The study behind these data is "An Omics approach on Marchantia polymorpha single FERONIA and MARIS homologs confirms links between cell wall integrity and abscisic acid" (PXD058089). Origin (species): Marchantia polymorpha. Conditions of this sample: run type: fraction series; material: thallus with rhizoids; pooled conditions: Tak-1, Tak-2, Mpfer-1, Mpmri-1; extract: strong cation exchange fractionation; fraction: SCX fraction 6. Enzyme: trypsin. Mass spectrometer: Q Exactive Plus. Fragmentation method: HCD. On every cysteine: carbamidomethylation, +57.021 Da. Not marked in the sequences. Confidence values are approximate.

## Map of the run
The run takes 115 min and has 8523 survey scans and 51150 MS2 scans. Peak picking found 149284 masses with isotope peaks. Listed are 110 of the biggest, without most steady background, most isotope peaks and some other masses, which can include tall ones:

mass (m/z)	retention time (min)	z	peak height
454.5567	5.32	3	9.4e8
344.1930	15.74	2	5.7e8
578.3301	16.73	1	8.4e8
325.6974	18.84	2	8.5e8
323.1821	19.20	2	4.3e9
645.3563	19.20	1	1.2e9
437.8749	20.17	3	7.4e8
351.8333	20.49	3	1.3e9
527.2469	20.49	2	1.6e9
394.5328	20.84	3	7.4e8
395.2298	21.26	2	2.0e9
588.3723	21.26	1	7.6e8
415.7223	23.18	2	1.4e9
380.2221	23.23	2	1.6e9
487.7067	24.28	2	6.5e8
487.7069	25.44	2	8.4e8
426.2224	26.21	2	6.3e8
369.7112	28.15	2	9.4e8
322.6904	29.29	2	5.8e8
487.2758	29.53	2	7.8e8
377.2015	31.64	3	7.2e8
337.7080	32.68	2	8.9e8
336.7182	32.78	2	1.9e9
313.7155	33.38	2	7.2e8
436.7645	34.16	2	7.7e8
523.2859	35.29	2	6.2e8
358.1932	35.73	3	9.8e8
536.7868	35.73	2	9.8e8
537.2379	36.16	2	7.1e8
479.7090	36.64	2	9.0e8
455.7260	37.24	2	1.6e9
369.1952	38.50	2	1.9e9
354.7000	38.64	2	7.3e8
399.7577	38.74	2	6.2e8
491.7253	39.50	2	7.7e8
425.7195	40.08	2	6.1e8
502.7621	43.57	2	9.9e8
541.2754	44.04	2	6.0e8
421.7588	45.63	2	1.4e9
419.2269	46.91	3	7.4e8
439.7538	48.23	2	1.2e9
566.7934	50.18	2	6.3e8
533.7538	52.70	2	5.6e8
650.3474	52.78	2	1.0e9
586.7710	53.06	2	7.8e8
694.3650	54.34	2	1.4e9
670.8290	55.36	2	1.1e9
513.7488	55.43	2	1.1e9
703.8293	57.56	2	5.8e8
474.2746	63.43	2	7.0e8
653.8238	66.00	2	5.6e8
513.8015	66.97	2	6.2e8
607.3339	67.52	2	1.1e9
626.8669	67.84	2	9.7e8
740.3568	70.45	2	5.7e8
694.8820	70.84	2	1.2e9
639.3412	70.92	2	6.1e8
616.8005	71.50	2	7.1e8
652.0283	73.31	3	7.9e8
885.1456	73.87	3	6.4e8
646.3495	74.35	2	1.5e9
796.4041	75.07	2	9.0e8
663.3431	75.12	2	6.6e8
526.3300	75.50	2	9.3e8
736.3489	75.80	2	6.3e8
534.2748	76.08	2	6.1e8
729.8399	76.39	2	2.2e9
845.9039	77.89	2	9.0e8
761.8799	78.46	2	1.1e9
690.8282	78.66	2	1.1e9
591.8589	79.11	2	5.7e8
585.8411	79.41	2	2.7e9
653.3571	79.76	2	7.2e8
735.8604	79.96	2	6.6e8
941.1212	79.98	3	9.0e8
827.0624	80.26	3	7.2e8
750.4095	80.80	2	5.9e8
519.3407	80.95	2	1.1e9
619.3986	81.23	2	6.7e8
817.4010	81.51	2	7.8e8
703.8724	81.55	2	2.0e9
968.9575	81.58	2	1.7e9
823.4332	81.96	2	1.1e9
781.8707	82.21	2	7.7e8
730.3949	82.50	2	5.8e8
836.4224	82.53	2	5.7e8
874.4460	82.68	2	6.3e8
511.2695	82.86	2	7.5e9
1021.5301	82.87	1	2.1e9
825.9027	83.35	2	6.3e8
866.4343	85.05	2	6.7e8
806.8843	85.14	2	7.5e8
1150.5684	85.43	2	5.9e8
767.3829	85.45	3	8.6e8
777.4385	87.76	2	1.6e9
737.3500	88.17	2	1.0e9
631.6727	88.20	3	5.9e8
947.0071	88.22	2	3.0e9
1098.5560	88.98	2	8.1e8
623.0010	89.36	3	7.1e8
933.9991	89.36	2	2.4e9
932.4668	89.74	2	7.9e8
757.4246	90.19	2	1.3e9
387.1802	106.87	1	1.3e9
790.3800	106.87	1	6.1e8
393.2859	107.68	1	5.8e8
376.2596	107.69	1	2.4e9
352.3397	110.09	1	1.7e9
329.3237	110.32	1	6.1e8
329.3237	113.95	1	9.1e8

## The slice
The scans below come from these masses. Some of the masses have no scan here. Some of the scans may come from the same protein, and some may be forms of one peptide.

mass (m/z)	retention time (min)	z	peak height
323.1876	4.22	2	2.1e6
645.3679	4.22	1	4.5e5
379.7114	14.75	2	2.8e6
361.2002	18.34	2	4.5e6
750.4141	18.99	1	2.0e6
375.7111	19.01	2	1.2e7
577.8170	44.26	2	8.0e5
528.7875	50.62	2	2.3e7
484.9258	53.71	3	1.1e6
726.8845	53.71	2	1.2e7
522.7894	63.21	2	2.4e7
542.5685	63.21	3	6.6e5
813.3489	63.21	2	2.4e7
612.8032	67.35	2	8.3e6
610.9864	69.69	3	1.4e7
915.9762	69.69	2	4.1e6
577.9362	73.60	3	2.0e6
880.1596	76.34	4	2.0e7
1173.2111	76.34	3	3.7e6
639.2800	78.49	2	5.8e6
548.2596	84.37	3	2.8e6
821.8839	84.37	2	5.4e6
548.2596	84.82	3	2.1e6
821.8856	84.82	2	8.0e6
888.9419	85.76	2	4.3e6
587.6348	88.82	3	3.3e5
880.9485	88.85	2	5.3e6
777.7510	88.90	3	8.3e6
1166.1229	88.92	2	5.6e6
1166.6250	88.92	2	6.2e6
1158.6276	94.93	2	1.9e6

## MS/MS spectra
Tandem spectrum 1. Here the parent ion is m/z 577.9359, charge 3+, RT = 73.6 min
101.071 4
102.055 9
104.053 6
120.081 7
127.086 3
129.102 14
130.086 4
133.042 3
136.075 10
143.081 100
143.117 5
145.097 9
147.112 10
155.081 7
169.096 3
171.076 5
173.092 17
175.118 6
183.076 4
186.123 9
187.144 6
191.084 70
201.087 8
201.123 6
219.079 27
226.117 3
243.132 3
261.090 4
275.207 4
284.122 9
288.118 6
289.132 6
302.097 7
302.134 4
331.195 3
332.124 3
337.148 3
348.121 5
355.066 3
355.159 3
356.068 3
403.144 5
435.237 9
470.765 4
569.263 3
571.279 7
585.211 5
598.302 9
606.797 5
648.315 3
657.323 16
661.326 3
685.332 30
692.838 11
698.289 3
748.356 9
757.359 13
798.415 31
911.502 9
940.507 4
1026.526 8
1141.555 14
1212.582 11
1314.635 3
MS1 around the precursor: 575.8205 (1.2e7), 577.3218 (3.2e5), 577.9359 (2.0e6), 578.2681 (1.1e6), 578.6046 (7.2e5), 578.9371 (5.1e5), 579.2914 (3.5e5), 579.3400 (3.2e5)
Rank 1: SMEATADDILSYCKK
Reliability: 0.99
Source protein: 2-hydroxyacyl-CoA lyase (AXG93_3114s1020, A0A176W849)
Fragment ions: 102.055: Imm-E; 104.053: Imm-M; 129.102: y1-H2O; 130.086: y1-NH3; 133.042: Imm-C(cam); 136.075: Imm-Y; 145.097: internal AT-CO; 147.112: y1; 155.081: internal AT-H2O; 173.092: internal AT; 183.076: internal EA-H2O; 191.084: a2; 201.087: internal EA; 201.123: internal LS; 219.079: b2; 261.090: internal ME; 275.207: y2; 284.122: internal EAT-H2O; 288.118: internal TAD; 289.132: internal CK; 302.097: internal ADD; 302.134: internal EAT; 332.124: internal MEA; 348.121: b3; 403.144: internal TADD; 435.237: y3; 571.279: y9^2; 598.302: y4; 606.797: y10^2; 648.315: y11-H2O^2; 657.323: y11^2; 685.332: y5; 692.838: y12^2; 748.356: y13-H2O^2; 757.359: y13^2; 798.415: y6; 911.502: y7; 1026.526: y8; 1141.555: y9; 1212.582: y10

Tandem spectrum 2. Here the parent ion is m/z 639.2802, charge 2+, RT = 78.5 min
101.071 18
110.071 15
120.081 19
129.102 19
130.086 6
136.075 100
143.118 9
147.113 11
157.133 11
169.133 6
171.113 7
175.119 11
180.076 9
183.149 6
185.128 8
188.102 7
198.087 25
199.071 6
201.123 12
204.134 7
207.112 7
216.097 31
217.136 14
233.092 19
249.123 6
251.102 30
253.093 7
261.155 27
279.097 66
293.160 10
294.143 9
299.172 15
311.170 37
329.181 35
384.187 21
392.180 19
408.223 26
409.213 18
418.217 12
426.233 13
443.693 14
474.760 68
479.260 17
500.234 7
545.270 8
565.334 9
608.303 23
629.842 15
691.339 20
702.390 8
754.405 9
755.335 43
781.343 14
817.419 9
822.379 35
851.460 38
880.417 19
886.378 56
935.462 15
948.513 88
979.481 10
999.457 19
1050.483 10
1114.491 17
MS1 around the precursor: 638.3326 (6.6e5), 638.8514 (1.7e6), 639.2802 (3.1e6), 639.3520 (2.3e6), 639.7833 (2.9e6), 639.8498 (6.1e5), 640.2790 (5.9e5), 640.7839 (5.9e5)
Rank 1: YDIMM(ox)EAFGGK
Reliability: 0.98
Source protein: 2-hydroxyacyl-CoA lyase (AXG93_3114s1020, A0A176W849)
Fragment ions: 120.081: Imm-F; 129.102: y1-H2O; 130.086: y1-NH3; 136.075: Imm-Y; 147.113: y1; 204.134: y2; 251.102: a2; 261.155: y3; 279.097: b2; 392.180: b3; 408.223: y4; 443.693: y8^2; 479.260: y5; 500.234: y9^2; 608.303: y6; 691.339: y7-CH4SO; 755.335: y7; 822.379: y8-CH4SO; 886.378: y8; 935.462: y9-CH4SO; 999.457: y9; 1114.491: y10
Probable second peptide in the scan: QSLPPGLTVHDL/2 at m/z 638.85, with 216.097: b2; 329.181: b3; 384.187: y3; 426.233: b4; 754.405: y7; 851.460: y8; 948.513: y9

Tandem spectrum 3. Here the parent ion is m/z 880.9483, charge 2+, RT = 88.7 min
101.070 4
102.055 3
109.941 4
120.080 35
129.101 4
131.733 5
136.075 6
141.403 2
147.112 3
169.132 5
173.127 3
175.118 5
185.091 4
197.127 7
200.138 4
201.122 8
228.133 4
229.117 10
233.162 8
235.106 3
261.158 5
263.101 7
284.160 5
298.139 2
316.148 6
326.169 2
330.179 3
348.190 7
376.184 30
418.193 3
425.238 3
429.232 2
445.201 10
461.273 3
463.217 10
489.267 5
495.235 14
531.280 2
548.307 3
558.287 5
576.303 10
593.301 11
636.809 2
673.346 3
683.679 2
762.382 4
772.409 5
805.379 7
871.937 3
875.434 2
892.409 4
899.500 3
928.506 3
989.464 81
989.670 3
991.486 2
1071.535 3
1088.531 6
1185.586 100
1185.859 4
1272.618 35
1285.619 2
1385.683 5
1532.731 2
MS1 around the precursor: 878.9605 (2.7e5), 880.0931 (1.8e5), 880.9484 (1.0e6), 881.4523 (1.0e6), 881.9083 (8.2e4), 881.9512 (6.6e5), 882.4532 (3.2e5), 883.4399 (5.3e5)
Rank 1: LDFLSPVPSPDLSMSR
Reliability: 0.99
Source protein: Uncharacterized protein (AXG93_3818s1330, A0A176VJM2)
Fragment ions: 120.080: Imm-F; 169.132: internal PV-CO; 175.118: y1; 185.091: internal SP; 197.127: internal PV; 201.122: a2; 229.117: b2; 233.162: internal FL-CO; 235.106: internal DF-CO; 261.158: internal FL; 263.101: internal DF; 284.160: internal SPV; 298.139: internal DLS-H2O; 316.148: internal DLS; 326.169: internal PDL; 348.190: a3; 376.184: b3; 461.273: a4; 463.217: internal DFLS; 489.267: b4; 495.235: y9^2; 548.307: a5; 558.287: b5-H2O; 576.303: b5; 593.301: y5; 636.809: y12^2; 673.346: b6; 772.409: b7; 805.379: y7; 871.937: precursor-H2O^2; 892.409: y8; 989.464: y9; 1088.531: y10; 1185.586: y11; 1272.618: y12; 1385.683: y13

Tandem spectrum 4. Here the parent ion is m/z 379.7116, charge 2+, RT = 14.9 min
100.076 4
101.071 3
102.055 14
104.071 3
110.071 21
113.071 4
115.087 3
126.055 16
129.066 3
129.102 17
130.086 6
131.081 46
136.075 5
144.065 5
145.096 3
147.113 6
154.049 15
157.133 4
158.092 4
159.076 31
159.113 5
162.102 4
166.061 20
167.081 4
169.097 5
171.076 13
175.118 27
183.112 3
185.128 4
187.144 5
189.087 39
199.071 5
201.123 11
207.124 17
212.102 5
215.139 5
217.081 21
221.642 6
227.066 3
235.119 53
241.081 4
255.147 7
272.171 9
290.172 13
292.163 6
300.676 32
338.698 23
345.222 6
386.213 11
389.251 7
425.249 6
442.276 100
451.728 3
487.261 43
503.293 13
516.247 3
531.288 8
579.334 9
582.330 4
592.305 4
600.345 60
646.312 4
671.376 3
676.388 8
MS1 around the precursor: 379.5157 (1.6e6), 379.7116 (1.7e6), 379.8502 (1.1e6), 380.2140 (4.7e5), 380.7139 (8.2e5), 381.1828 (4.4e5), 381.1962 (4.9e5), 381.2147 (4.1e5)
Rank 1: SALTNPR
Reliability: 0.95
Source protein: Methyltransferase domain-containing protein (AXG93_3911s1460, A0A176W345)
Fragment ions: 131.081: a2; 158.092: y1-NH3; 159.076: b2; 175.118: y1; 255.147: y2-NH3; 272.171: y2; 292.163: y5-NH3^2; 300.676: y5^2; 386.213: y3; 487.261: y4; 582.330: y5-H2O; 600.345: y5; 671.376: y6
Probable second peptide in the scan: SEEDPHPAVR/3 at m/z 379.52, with 217.081: b2; 345.222: y3; 442.276: y4; 579.334: y5; 676.388: y6

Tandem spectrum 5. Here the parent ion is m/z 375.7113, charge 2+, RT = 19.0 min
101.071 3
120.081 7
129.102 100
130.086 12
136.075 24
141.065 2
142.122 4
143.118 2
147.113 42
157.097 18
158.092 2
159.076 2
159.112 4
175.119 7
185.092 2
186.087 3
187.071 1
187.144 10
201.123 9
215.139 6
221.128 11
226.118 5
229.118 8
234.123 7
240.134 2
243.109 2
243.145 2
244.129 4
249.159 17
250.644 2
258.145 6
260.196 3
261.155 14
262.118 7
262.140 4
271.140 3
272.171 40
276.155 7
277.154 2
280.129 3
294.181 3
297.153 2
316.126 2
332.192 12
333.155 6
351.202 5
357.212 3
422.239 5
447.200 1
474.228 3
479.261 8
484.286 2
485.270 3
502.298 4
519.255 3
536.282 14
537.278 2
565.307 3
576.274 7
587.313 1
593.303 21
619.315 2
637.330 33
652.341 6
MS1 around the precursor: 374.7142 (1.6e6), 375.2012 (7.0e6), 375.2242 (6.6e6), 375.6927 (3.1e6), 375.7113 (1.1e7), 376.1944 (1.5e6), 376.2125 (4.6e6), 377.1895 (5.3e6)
Rank 1: ITNAGFK
Reliability: 0.98
Source protein: Uncharacterized protein (AXG93_3818s1330, A0A176VJM2)
Fragment ions: 120.081: Imm-F; 129.102: y1-H2O; 130.086: y1-NH3; 147.113: y1; 187.144: a2; 215.139: b2; 243.109: internal NAG; 277.154: y2-NH3; 294.181: y2; 351.202: y3; 422.239: y4; 519.255: y5-NH3; 536.282: y5; 619.315: y6-H2O; 637.330: y6

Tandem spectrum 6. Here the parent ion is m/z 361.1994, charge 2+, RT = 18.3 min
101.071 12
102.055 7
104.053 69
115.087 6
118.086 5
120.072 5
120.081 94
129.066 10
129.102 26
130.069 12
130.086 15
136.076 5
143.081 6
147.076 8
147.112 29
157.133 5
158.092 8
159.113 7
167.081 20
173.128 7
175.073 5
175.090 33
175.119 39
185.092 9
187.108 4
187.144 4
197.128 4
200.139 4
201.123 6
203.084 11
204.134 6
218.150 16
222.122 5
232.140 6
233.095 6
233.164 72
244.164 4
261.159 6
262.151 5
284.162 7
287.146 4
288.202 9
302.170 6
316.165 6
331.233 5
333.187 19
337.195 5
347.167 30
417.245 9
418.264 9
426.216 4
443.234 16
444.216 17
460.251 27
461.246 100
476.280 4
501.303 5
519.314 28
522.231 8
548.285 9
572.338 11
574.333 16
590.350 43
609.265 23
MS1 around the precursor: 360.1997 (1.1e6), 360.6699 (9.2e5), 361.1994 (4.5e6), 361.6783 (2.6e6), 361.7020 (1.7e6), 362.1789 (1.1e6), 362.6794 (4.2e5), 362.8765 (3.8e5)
Rank 1: MATSLAK
Reliability: 0.95
Source protein: 2-hydroxyacyl-CoA lyase (AXG93_3114s1020, A0A176W849)
Fragment ions: 104.053: Imm-M; 129.102: y1-H2O; 130.086: y1-NH3; 147.112: y1; 175.090: a2; 200.139: y2-H2O; 201.123: y2-NH3; 203.084: b2; 218.150: y2; 284.162: internal TSL-H2O; 302.170: internal TSL; 331.233: y3; 418.264: y4; 501.303: y5-H2O; 519.314: y5; 572.338: y6-H2O; 590.350: y6

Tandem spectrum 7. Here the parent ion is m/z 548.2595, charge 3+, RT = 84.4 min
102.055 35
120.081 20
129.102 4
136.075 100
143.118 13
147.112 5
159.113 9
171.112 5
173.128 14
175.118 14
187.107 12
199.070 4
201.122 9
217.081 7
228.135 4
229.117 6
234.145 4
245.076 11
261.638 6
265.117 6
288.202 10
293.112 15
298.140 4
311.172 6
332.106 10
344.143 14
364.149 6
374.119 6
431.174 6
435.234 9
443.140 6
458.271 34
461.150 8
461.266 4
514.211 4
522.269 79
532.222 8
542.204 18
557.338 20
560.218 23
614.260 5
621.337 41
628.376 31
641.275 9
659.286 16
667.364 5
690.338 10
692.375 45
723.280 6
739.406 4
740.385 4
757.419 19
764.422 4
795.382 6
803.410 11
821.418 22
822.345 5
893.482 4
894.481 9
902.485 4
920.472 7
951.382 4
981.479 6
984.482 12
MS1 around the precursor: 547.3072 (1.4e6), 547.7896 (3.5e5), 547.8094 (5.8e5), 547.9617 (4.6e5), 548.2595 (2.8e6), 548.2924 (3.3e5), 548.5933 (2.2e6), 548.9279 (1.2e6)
Rank 1: VSEDEVYEAVSM(ox)LR
Reliability: 0.99
Source protein: 2-hydroxyacyl-CoA lyase (AXG93_3114s1020, A0A176W849)
Fragment ions: 102.055: Imm-E; 136.075: Imm-Y; 143.118: internal AV-CO; 159.113: a2; 171.112: internal AV; 175.118: y1; 187.107: b2; 199.070: internal SE-H2O; 201.122: internal EV-CO; 217.081: internal SE; 229.117: internal EV; 245.076: internal ED; 261.638: y4^2; 265.117: internal YE-CO; 288.202: y2; 293.112: internal YE; 298.140: b3-H2O; 311.172: y5^2; 332.106: internal SED; 344.143: internal DEV; 364.149: internal YEA; 374.119: internal EDE; 431.174: b4; 435.234: y3; 458.271: y4-CH4SO; 461.150: internal SEDE; 522.269: y4; 532.222: a5; 542.204: b5-H2O; 557.338: y5-CH4SO; 560.218: b5; 621.337: y5; 628.376: y6-CH4SO; 641.275: b6-H2O; 659.286: b6; 692.375: y6; 757.419: y7-CH4SO; 803.410: y7-H2O; 821.418: y7; 822.345: b7; 951.382: b8; 984.482: y8

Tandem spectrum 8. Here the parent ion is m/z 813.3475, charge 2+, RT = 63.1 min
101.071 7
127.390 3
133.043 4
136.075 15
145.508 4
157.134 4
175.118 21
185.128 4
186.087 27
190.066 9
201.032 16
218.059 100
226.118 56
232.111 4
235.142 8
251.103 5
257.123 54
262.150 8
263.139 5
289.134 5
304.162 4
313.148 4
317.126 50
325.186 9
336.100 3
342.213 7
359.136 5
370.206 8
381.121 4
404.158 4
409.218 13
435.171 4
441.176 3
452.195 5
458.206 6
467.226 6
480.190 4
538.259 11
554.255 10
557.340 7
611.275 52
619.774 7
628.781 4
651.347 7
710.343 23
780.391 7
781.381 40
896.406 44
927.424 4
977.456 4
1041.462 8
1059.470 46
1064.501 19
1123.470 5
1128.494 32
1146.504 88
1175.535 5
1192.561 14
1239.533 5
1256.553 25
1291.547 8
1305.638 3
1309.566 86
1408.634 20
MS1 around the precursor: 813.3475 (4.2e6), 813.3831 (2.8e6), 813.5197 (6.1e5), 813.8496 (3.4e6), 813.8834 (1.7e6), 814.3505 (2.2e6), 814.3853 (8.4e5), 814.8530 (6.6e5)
Rank 1: GCVYSYDAVGSYER
Reliability: 0.99
Source protein: Proteasome subunit beta (AXG93_154s1130, A0A176VI70)
Fragment ions: 133.043: Imm-C(cam); 136.075: Imm-Y; 175.118: y1; 190.066: a2; 218.059: b2; 235.142: internal VY-CO; 251.103: internal YS; 263.139: internal VY; 289.134: a3; 304.162: y2; 317.126: b3; 452.195: a4; 467.226: y3; 480.190: b4; 554.255: y4; 611.275: y5; 710.343: y6; 781.381: y7; 896.406: y8; 1041.462: y9-H2O; 1059.470: y9; 1128.494: y10-H2O; 1146.504: y10; 1291.547: y11-H2O; 1309.566: y11; 1408.634: y12

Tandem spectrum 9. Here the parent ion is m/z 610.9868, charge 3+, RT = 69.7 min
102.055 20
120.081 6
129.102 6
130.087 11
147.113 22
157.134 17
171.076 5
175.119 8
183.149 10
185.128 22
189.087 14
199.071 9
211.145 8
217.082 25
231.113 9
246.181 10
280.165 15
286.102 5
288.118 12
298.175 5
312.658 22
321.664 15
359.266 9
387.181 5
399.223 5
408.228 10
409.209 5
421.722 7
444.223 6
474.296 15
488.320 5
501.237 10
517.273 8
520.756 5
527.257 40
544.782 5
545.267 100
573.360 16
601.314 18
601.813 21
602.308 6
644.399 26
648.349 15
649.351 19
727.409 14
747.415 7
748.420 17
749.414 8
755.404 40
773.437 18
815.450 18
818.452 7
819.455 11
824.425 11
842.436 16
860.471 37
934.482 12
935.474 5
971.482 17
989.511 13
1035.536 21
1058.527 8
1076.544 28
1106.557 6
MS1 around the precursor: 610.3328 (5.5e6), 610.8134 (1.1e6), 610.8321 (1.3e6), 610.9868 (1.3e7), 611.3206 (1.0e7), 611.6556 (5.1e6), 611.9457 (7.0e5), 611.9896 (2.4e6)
Rank 1: RESATPLSESEAVDLVK
Reliability: 0.99
Source protein: Proteasome subunit beta (AXG93_154s1130, A0A176VI70)
Fragment ions: 102.055: Imm-E; 129.102: y1-H2O; 130.087: y1-NH3; 147.113: y1; 183.149: internal PL-CO; 189.087: internal ES-CO; 199.071: internal ES-H2O; 211.145: internal PL; 217.082: internal ES; 246.181: y2; 280.165: internal PLS-H2O; 288.118: internal ESA; 298.175: internal PLS; 312.658: b6-H2O^2; 321.664: b6^2; 359.266: y3; 399.223: internal TPLS; 421.722: b8^2; 444.223: b4; 474.296: y4; 517.273: a5; 520.756: b10-H2O^2; 527.257: b5-H2O; 545.267: b5; 573.360: y5; 644.399: y6; 727.409: a7; 755.404: b7; 773.437: y7; 824.425: b8-H2O; 842.436: b8; 860.471: y8; 971.482: b9; 989.511: y9; 1076.544: y10

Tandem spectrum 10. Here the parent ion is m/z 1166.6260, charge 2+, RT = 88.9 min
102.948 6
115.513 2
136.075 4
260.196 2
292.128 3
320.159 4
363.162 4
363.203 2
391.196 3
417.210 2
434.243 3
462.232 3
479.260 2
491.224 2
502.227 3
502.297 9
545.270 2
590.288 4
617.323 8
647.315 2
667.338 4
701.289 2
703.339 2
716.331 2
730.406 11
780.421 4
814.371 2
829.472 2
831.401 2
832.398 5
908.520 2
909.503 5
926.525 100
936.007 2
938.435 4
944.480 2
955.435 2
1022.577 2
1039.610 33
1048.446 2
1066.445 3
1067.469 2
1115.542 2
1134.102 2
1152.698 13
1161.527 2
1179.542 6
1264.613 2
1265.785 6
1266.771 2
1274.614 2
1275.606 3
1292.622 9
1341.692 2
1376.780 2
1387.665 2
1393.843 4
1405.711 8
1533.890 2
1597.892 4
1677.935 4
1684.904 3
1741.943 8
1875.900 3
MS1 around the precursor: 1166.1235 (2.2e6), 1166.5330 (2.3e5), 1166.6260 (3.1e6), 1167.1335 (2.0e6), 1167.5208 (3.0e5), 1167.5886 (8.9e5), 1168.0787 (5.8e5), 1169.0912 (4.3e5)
Rank 1: VGYAAQGSGM(ox)QLIIPVLDNQLK via the M+1 peak
Reliability: 0.99
Source protein: Proteasome subunit beta (AXG93_154s1130, A0A176VI70)
Fragment ions: 136.075: Imm-Y; 260.196: y2; 292.128: internal GYA; 320.159: b3; 363.162: internal GYAA; 363.203: a4; 391.196: b4; 462.232: b5; 502.297: y4; 590.288: b6; 617.323: y5; 647.315: b7; 667.338: internal PVLDNQ; 716.331: b8-H2O; 730.406: y6; 829.472: y7; 908.520: y8-H2O; 909.503: y8-NH3; 926.525: y8; 1022.577: y9-NH3; 1039.610: y9; 1048.446: b11-H2O; 1115.542: b12-CH4SO; 1152.698: y10; 1161.527: b12-H2O; 1179.542: b12; 1265.785: y11; 1274.614: b13-H2O; 1275.606: b13-NH3; 1292.622: b13; 1393.843: y12; 1405.711: b14; 1533.890: y14-CH4SO; 1597.892: y14; 1741.943: y16

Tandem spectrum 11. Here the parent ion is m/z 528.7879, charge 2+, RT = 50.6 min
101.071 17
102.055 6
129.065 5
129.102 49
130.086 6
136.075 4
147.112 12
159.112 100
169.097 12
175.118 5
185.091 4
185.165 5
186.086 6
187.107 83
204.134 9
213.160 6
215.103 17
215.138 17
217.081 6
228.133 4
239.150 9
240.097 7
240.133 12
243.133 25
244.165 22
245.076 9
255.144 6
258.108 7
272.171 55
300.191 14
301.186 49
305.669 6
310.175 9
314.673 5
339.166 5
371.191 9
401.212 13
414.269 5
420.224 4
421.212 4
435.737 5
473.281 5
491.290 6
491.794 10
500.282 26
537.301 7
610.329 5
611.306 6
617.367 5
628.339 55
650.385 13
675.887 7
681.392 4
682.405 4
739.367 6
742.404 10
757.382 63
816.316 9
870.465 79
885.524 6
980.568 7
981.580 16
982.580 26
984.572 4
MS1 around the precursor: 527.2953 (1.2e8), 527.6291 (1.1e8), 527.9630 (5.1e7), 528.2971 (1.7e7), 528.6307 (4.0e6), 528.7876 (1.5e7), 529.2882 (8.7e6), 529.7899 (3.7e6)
Rank 1: SVLEQVEPR
Reliability: 0.99
Source protein: 2-hydroxyacyl-CoA lyase (AXG93_3114s1020, A0A176W849)
Fragment ions: 101.071: Imm-Q; 102.055: Imm-E; 159.112: a2; 169.097: b2-H2O; 175.118: y1; 185.165: internal VL-CO; 187.107: b2; 213.160: internal VL; 215.138: internal LE-CO; 228.133: internal QV; 240.097: internal EQ-H2O; 243.133: internal LE; 255.144: y2-NH3; 258.108: internal EQ; 272.171: y2; 300.191: b3; 305.669: y5-H2O^2; 314.673: y5^2; 371.191: internal LEQ; 401.212: y3; 435.737: y7^2; 500.282: y4; 610.329: y5-H2O; 628.339: y5; 739.367: y6-H2O; 757.382: y6; 870.465: y7

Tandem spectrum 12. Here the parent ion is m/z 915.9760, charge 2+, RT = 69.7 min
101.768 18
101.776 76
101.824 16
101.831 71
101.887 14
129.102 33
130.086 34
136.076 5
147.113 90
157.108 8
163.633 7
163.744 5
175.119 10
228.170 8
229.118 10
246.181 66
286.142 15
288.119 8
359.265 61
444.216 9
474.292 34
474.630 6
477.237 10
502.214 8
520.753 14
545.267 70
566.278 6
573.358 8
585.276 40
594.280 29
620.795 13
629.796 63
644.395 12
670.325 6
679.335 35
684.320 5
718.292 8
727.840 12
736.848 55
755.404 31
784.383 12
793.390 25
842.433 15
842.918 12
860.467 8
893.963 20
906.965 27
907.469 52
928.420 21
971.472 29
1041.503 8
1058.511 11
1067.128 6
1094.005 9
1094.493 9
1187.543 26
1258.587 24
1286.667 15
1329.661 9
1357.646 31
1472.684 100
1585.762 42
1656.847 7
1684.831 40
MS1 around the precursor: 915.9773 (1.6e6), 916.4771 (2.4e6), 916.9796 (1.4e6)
The same neutral mass as scan 9, at another charge and at about the same time. Shared peaks include that scan's b9, y1, y2, y3, y4, y5, y6 and y8.
Rank 1: RESATPLSESEAVDLVK
Reliability: 0.99
Source protein: Proteasome subunit beta (AXG93_154s1130, A0A176VI70)
Fragment ions: 129.102: y1-H2O; 130.086: y1-NH3; 147.113: y1; 228.170: y2-H2O; 229.118: internal DL; 246.181: y2; 288.119: internal ESA; 359.265: y3; 444.216: b4; 474.292: y4; 477.237: b9-H2O^2; 520.753: b10-H2O^2; 545.267: b5; 573.358: y5; 585.276: b11-H2O^2; 594.280: b11^2; 620.795: b12-H2O^2; 629.796: b12^2; 644.395: y6; 670.325: b13-H2O^2; 679.335: b13^2; 727.840: b14-H2O^2; 736.848: b14^2; 755.404: b7; 784.383: b15-H2O^2; 793.390: b15^2; 842.433: b8; 842.918: b16^2; 860.467: y8; 906.965: precursor-H2O^2; 907.469: precursor-NH3^2; 971.472: b9; 1058.511: b10; 1187.543: b11; 1258.587: b12; 1286.667: y12; 1329.661: a13; 1357.646: b13; 1472.684: b14; 1585.762: b15; 1656.847: y16-H2O; 1684.831: b16

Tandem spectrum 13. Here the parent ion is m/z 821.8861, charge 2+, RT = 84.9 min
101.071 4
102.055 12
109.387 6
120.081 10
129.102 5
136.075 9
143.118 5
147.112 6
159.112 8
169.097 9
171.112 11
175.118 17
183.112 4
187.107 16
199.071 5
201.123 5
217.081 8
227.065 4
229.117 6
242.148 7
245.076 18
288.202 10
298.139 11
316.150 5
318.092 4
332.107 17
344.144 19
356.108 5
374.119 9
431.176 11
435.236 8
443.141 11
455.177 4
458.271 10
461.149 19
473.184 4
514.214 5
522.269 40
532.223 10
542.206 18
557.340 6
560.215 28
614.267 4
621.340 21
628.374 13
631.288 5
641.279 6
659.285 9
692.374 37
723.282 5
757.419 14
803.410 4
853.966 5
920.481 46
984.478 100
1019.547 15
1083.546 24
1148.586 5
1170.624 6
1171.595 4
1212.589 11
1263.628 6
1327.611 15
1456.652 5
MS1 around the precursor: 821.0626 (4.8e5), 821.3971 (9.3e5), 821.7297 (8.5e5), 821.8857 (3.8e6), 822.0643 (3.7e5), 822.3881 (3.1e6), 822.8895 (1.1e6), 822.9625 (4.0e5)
Same neutral mass as scan 7, in a different charge state and at about the same time. Shared peaks include that scan's b6, y1, y2, y3, y4, y5, y6 and y8.
Rank 1: VSEDEVYEAVSM(ox)LR
Reliability: 0.99
Source protein: 2-hydroxyacyl-CoA lyase (AXG93_3114s1020, A0A176W849)
Fragment ions: 102.055: Imm-E; 136.075: Imm-Y; 143.118: internal AV-CO; 159.112: a2; 169.097: b2-H2O; 171.112: internal AV; 175.118: y1; 187.107: b2; 199.071: internal SE-H2O; 201.123: internal EV-CO; 217.081: internal SE; 227.065: internal ED-H2O; 229.117: internal EV; 245.076: internal ED; 288.202: y2; 298.139: b3-H2O; 316.150: b3; 332.107: internal SED; 344.144: internal DEV; 356.108: internal EDE-H2O; 374.119: internal EDE; 431.176: b4; 435.236: y3; 458.271: y4-CH4SO; 461.149: internal SEDE; 473.184: internal EDEV; 522.269: y4; 532.223: a5; 542.206: b5-H2O; 557.340: y5-CH4SO; 560.215: b5; 621.340: y5; 628.374: y6-CH4SO; 631.288: a6; 641.279: b6-H2O; 659.285: b6; 692.374: y6; 757.419: y7-CH4SO; 803.410: y7-H2O; 920.481: y8-CH4SO; 984.478: y8; 1019.547: y9-CH4SO; 1083.546: y9; 1148.586: y10-CH4SO; 1212.589: y10; 1327.611: y11; 1456.652: y12

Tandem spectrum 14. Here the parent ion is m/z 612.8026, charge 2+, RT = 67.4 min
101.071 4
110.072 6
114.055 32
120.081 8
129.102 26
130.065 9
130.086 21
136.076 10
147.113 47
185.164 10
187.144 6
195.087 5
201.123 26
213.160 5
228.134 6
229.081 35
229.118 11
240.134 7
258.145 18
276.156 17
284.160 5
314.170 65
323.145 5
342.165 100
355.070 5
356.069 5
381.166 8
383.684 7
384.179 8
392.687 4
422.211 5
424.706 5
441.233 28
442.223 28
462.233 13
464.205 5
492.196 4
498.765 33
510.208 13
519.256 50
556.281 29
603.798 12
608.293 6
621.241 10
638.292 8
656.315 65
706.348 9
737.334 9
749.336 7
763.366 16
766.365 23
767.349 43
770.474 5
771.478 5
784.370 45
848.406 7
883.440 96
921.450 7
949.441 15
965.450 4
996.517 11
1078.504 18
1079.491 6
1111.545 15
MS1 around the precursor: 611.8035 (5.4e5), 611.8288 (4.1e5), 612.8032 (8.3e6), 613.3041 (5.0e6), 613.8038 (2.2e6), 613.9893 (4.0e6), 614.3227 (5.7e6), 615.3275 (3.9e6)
Rank 1: (ac)-ADIVQHGWEK
Reliability: 0.99
Source protein: Peroxisomal membrane protein PMP22 (AXG93_2062s1440, A0A176VFB4)
Fragment ions: 101.071: Imm-Q; 110.072: Imm-H; 114.055: b1; 129.102: y1-H2O; 130.086: y1-NH3; 147.113: y1; 185.164: internal IV-CO; 195.087: internal HG; 201.123: internal DI-CO; 213.160: internal IV; 228.134: internal VQ; 229.081: b2; 229.118: internal DI; 258.145: y2-H2O; 276.156: y2; 314.170: a3; 323.145: internal QHG; 342.165: b3; 381.166: internal HGW; 383.684: y6-H2O^2; 384.179: y6-NH3^2; 392.687: y6^2; 422.211: internal VQHG; 441.233: b4; 442.223: y7^2; 462.233: y3; 498.765: y8^2; 510.208: internal HGWE; 519.256: y4; 556.281: y9^2; 603.798: precursor-H2O^2; 638.292: y5-H2O; 656.315: y5; 706.348: b6; 763.366: b7; 766.365: y6-H2O; 767.349: y6-NH3; 784.370: y6; 883.440: y7; 921.450: a8; 949.441: b8; 996.517: y8; 1078.504: b9; 1111.545: y9

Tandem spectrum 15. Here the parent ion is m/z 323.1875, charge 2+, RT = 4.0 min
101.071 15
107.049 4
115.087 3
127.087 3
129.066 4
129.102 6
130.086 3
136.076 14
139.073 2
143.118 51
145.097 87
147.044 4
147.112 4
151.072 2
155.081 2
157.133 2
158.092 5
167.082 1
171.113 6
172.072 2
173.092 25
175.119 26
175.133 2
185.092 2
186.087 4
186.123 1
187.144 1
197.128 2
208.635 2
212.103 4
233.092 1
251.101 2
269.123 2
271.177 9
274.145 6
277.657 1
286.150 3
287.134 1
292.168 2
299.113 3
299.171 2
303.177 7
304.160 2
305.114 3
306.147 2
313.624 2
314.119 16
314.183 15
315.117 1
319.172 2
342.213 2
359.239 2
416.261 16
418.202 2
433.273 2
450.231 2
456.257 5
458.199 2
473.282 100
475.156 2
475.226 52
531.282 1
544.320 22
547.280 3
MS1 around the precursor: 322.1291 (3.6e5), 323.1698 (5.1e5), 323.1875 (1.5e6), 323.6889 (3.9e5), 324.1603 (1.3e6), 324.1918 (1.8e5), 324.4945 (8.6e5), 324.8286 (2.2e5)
Rank 1: TAGGAIR
Reliability: 0.99
Source protein: Uncharacterized protein (AXG93_3818s1330, A0A176VJM2)
Fragment ions: 101.071: internal AG-CO; 129.066: internal AG; 145.097: a2; 155.081: b2-H2O; 158.092: y1-NH3; 173.092: b2; 175.119: y1; 186.087: internal AGG; 208.635: y4^2; 212.103: b3-H2O; 269.123: b4-H2O; 271.177: y2-NH3; 287.134: b4; 299.171: internal GGAI; 314.183: precursor-H2O^2; 342.213: y3-NH3; 359.239: y3; 416.261: y4; 456.257: y5-NH3; 473.282: y5; 544.320: y6

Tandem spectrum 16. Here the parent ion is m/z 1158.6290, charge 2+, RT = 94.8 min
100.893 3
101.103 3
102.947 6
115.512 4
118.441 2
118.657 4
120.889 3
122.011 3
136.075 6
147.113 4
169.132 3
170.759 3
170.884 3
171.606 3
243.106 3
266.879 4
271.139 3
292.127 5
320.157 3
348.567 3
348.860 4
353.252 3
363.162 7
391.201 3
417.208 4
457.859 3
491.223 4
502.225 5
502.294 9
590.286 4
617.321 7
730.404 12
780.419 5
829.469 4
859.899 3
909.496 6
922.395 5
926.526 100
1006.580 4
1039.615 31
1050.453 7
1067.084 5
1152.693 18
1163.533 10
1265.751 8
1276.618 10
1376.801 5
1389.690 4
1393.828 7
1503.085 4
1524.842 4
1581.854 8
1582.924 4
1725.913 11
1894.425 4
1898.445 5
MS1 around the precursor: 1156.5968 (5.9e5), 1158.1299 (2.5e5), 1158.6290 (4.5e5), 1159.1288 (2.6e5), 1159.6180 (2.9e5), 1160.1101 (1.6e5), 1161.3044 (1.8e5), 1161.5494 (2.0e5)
Rank 1: VGYAAQGSGMQLIIPVLDNQLK via the M+1 peak
Reliability: 0.99
Source protein: Proteasome subunit beta (AXG93_154s1130, A0A176VI70)
Fragment ions: 136.075: Imm-Y; 147.113: y1; 243.106: internal NQ; 271.139: internal AAQ; 292.127: internal GYA; 320.157: b3; 363.162: internal GYAA; 391.201: b4; 502.294: y4; 590.286: b6; 617.321: y5; 730.404: y6; 829.469: y7; 909.496: y8-NH3; 922.395: b10; 926.526: y8; 1039.615: y9; 1050.453: b11; 1152.693: y10; 1163.533: b12; 1265.751: y11; 1276.618: b13; 1376.801: y12-NH3; 1389.690: b14; 1393.828: y12; 1524.842: y13; 1725.913: y16

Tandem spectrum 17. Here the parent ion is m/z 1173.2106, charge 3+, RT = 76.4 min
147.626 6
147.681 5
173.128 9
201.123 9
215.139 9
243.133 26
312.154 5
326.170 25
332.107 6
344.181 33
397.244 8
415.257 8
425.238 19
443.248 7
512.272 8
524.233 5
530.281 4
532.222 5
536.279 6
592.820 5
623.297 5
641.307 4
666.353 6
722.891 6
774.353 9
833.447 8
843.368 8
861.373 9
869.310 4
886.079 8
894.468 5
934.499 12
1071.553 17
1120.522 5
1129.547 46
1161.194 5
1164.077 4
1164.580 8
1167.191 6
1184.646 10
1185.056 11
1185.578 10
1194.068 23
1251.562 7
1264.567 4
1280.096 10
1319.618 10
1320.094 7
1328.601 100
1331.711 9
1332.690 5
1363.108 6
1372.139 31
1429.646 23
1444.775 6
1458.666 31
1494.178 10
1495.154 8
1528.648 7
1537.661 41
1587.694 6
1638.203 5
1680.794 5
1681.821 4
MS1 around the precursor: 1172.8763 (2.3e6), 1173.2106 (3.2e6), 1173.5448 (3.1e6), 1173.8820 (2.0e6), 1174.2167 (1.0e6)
Rank 1: LETVSEDSPGDEPEEDDEVLFLHTSGTTSRPK via the M+1 peak
Reliability: 0.99
Source protein: 2-hydroxyacyl-CoA lyase (AXG93_3114s1020, A0A176W849)
Fragment ions: 173.128: internal TV-CO; 201.123: internal TV; 215.139: a2; 243.133: b2; 326.170: b3-H2O; 332.107: internal SED; 344.181: b3; 415.257: a4; 425.238: b4-H2O; 443.248: b4; 512.272: b5-H2O; 530.281: b5; 536.279: y10^2; 592.820: y11^2; 641.307: b6-H2O; 666.353: y12^2; 722.891: y13^2; 774.353: b7; 833.447: y8; 843.368: b8-H2O; 861.373: b8; 894.468: y16^2; 934.499: y9; 1071.553: y10; 1129.547: y20^2; 1167.191: precursor-NH3^3; 1184.646: y11; 1185.056: y21-H2O^2; 1185.578: y21-NH3^2; 1194.068: y21^2; 1251.562: y22^2; 1280.096: y23^2; 1319.618: y24-H2O^2; 1320.094: y24-NH3^2; 1328.601: y24^2; 1331.711: y12; 1363.108: y25-H2O^2; 1372.139: y25^2; 1429.646: y26^2; 1444.775: y13; 1494.178: y27^2; 1537.661: y28^2

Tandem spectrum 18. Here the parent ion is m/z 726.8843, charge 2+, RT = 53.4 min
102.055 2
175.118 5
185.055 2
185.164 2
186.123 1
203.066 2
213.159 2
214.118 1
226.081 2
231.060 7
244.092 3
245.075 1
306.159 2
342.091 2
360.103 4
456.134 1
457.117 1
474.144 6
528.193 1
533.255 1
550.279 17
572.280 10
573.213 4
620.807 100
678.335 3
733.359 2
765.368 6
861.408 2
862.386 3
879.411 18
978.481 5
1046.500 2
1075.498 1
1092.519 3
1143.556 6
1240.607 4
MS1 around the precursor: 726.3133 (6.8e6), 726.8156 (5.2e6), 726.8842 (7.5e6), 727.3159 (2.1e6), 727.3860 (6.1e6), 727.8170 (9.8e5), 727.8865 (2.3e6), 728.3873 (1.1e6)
Rank 1: VLPPGQQGEVCIR
Reliability: 0.99
Source protein: 2-hydroxyacyl-CoA lyase (AXG93_3114s1020, A0A176W849)
Fragment ions: 102.055: Imm-E; 175.118: y1; 185.164: a2; 213.159: b2; 572.280: y10^2; 620.807: y11^2; 733.359: y6; 1046.500: y9; 1143.556: y10; 1240.607: y11
Probable second peptide in the scan: DDENVNSQPFMR/2 at m/z 726.31, with 231.060: b2; 306.159: y2; 360.103: b3; 474.144: b4; 550.279: y4; 573.213: b5; 678.335: y5; 765.368: y6; 879.411: y7; 978.481: y8; 1092.519: y9

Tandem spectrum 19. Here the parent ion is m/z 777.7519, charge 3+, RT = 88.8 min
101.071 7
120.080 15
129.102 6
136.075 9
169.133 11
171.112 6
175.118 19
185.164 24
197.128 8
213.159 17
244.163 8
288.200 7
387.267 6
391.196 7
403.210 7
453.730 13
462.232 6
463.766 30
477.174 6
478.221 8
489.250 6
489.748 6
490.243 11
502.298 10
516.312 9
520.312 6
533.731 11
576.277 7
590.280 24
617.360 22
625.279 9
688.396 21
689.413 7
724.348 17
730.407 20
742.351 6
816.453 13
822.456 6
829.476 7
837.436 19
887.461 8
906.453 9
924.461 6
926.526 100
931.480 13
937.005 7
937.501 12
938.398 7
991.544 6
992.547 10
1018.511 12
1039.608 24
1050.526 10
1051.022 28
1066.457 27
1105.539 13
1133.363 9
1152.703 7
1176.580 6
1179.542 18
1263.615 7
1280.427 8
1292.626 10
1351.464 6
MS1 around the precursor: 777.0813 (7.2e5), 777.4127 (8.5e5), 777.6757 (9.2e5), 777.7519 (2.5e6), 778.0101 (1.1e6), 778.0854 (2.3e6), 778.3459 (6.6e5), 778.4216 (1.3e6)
Rank 1: VGYAAQGSGM(ox)QLIIPVLDNQLK
Reliability: 0.90
Source protein: Proteasome subunit beta (AXG93_154s1130, A0A176VI70)
Fragment ions: 101.071: Imm-Q; 129.102: a2; 136.075: Imm-Y; 391.196: b4; 462.232: b5; 463.766: y8^2; 502.298: y4; 520.312: y9^2; 730.407: y6; 829.476: y7; 926.526: y8; 938.398: b10; 1039.608: y9; 1066.457: b11; 1152.703: y10; 1179.542: b12; 1292.626: b13

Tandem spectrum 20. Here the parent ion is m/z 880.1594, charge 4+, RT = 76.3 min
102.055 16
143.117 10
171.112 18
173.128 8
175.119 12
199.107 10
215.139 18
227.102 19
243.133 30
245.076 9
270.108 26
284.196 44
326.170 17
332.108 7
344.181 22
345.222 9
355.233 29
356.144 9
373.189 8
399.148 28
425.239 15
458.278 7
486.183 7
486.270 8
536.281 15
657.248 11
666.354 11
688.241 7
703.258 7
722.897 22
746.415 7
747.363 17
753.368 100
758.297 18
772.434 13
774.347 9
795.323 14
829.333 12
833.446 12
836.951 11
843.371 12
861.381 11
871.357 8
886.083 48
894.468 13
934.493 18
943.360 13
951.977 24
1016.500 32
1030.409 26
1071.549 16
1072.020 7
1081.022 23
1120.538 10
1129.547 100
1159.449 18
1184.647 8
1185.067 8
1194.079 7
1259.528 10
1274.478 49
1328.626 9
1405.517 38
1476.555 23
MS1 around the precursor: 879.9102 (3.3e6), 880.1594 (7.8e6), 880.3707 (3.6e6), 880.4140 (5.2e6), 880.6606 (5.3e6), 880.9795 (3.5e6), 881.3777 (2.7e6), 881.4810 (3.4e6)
Rank 1: LETVSEDSPGDEPEEDDEVLFLHTSGTTSRPK via the M+1 peak
Reliability: 0.99
Source protein: 2-hydroxyacyl-CoA lyase (AXG93_3114s1020, A0A176W849)
Fragment ions: 102.055: Imm-E; 199.107: internal EP-CO; 215.139: a2; 227.102: internal EP; 243.133: b2; 245.076: internal ED; 270.108: internal PGD; 326.170: b3-H2O; 332.108: internal SED; 344.181: b3; 356.144: internal EPE; 399.148: internal PGDE; 425.239: b4-H2O; 536.281: y10^2; 666.354: y12^2; 722.897: y13^2; 746.415: y7; 753.368: y20^3; 772.434: y14^2; 774.347: b7; 833.446: y8; 836.951: y15^2; 843.371: b8-H2O; 861.381: b8; 886.083: y24^3; 894.468: y16^2; 934.493: y9; 951.977: y17^2; 1016.500: y18^2; 1071.549: y10; 1072.020: y19-H2O^2; 1081.022: y19^2; 1120.538: y20-H2O^2; 1129.547: y20^2; 1184.647: y11; 1185.067: y21-H2O^2; 1194.079: y21^2; 1259.528: b12; 1328.626: y24^2

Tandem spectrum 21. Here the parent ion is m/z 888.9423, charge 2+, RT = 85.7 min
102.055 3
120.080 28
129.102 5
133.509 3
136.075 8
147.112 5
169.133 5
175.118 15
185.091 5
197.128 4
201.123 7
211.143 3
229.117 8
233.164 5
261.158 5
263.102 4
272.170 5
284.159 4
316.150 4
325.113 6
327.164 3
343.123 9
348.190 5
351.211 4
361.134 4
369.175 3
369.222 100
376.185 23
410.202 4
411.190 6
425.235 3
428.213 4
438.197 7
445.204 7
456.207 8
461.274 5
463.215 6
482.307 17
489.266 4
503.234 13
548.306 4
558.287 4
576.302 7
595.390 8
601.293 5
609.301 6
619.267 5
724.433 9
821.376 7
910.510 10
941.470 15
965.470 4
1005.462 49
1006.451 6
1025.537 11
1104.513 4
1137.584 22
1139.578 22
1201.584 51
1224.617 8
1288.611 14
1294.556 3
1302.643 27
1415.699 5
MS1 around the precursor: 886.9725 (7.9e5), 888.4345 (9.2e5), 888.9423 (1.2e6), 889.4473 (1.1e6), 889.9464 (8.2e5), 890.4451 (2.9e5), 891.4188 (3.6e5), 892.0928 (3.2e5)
Relative to scan 3, this peptide measures about 15.99 Da heavier. Shared peaks include scan 3's b2, b3, b4, b5 and y1. Shifted by that mass, divided by the ion's charge: that scan's y5 to 609.301, y7 to 821.376, y9 to 1005.462, y9^2 to 503.234, y11 to 1201.584.
Rank 1: LDFLSPVPSPDLSM(ox)SR
Reliability: 0.99
Source protein: Uncharacterized protein (AXG93_3818s1330, A0A176VJM2)
Fragment ions: 120.080: Imm-F; 175.118: y1; 201.123: a2; 229.117: b2; 284.159: internal SPV; 316.150: internal DLS; 348.190: a3; 376.185: b3; 461.274: a4; 463.215: internal DFLS; 489.266: b4; 503.234: y9^2; 548.306: a5; 558.287: b5-H2O; 576.302: b5; 601.293: y11^2; 609.301: y5; 821.376: y7; 941.470: y9-CH4SO; 1005.462: y9; 1137.584: y11-CH4SO; 1201.584: y11; 1224.617: y12-CH4SO; 1288.611: y12

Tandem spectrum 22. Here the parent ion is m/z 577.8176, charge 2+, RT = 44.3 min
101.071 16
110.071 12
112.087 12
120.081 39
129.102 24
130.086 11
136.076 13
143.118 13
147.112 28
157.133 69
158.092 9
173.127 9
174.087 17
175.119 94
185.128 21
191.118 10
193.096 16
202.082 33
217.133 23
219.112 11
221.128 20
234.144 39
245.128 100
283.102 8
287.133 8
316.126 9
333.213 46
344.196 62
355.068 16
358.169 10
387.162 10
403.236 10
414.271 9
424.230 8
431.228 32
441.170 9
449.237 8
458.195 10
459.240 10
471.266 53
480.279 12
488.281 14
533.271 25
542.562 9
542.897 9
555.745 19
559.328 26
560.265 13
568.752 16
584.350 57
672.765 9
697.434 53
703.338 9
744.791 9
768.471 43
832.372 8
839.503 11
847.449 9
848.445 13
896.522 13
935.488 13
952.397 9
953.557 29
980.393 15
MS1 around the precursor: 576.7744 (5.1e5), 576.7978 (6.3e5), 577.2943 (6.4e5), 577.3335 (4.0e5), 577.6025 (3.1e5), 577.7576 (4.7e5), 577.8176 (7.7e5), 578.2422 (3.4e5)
Rank 1: NSGGAAILPAAGR
Reliability: 0.99
Source protein: 2-hydroxyacyl-CoA lyase (AXG93_3114s1020, A0A176W849)
Fragment ions: 112.087: Imm-R-NH3; 158.092: y1-NH3; 174.087: a2; 175.119: y1; 202.082: b2; 316.126: b4; 387.162: b5; 441.170: b6-NH3; 458.195: b6; 471.266: y5; 584.350: y6; 697.434: y7; 768.471: y8; 839.503: y9; 896.522: y10; 953.557: y11

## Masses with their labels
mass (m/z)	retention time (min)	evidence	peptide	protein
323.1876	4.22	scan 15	TAGGAIR	Uncharacterized protein (A0A176VJM2)
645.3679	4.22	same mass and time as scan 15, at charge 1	TAGGAIR	Uncharacterized protein (A0A176VJM2)
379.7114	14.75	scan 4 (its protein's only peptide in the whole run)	SALTNPR	Methyltransferase domain-containing protein (A0A176W345) (rests on one peptide)
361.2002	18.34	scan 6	MATSLAK	2-hydroxyacyl-CoA lyase (A0A176W849)
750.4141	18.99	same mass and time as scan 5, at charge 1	ITNAGFK	Uncharacterized protein (A0A176VJM2)
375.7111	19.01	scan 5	ITNAGFK	Uncharacterized protein (A0A176VJM2)
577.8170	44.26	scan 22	NSGGAAILPAAGR	2-hydroxyacyl-CoA lyase (A0A176W849)
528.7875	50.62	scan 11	SVLEQVEPR	2-hydroxyacyl-CoA lyase (A0A176W849)
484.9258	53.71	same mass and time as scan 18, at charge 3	VLPPGQQGEVCIR	2-hydroxyacyl-CoA lyase (A0A176W849)
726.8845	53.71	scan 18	VLPPGQQGEVCIR	2-hydroxyacyl-CoA lyase (A0A176W849)
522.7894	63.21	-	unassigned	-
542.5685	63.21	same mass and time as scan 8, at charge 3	GCVYSYDAVGSYER	Proteasome subunit beta (A0A176VI70)
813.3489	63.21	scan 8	GCVYSYDAVGSYER	Proteasome subunit beta (A0A176VI70)
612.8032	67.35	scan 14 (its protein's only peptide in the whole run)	(ac)-ADIVQHGWEK	Peroxisomal membrane protein PMP22 (A0A176VFB4) (rests on one peptide)
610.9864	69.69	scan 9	RESATPLSESEAVDLVK	Proteasome subunit beta (A0A176VI70)
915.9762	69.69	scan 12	RESATPLSESEAVDLVK	Proteasome subunit beta (A0A176VI70)
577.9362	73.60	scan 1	SMEATADDILSYCKK	2-hydroxyacyl-CoA lyase (A0A176W849)
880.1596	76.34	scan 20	LETVSEDSPGDEPEEDDEVLFLHTSGTTSRPK via the M+1 peak	2-hydroxyacyl-CoA lyase (A0A176W849)
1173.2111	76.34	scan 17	LETVSEDSPGDEPEEDDEVLFLHTSGTTSRPK via the M+1 peak	2-hydroxyacyl-CoA lyase (A0A176W849)
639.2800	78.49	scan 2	YDIMM(ox)EAFGGK	2-hydroxyacyl-CoA lyase (A0A176W849)
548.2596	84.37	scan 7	VSEDEVYEAVSM(ox)LR	2-hydroxyacyl-CoA lyase (A0A176W849)
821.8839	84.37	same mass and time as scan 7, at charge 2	VSEDEVYEAVSM(ox)LR	2-hydroxyacyl-CoA lyase (A0A176W849)
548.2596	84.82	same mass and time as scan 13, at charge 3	VSEDEVYEAVSM(ox)LR	2-hydroxyacyl-CoA lyase (A0A176W849)
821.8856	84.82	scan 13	VSEDEVYEAVSM(ox)LR	2-hydroxyacyl-CoA lyase (A0A176W849)
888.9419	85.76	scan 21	LDFLSPVPSPDLSM(ox)SR	Uncharacterized protein (A0A176VJM2)
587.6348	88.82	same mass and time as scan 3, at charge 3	LDFLSPVPSPDLSMSR	Uncharacterized protein (A0A176VJM2)
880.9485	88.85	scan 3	LDFLSPVPSPDLSMSR	Uncharacterized protein (A0A176VJM2)
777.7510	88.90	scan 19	VGYAAQGSGM(ox)QLIIPVLDNQLK	Proteasome subunit beta (A0A176VI70)
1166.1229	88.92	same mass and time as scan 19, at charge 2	VGYAAQGSGM(ox)QLIIPVLDNQLK	Proteasome subunit beta (A0A176VI70)
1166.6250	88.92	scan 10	VGYAAQGSGM(ox)QLIIPVLDNQLK via the M+1 peak	Proteasome subunit beta (A0A176VI70)
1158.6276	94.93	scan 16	VGYAAQGSGMQLIIPVLDNQLK via the M+1 peak	Proteasome subunit beta (A0A176VI70)

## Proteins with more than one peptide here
- Scans 1, 2, 6, 7, 11, 13, 17, 18, 20 and 22: 8 peptides of 2-hydroxyacyl-CoA lyase (AXG93_3114s1020, A0A176W849). These scans cover residues 152-183, 232-244, 359-371, 467-481, 730-743, 895-901, 942-950 and 1046-1056 of its 1101 residues.
- Scans 3, 5, 15 and 21: 3 peptides of Uncharacterized protein (AXG93_3818s1330, A0A176VJM2). These scans cover residues 59-74, 241-247 and 620-626 of its 727 residues.
- Scans 8, 9, 10, 12, 16 and 19: 3 peptides of Proteasome subunit beta (AXG93_154s1130, A0A176VI70). These scans cover residues 141-176 and 186-202 of its 239 residues.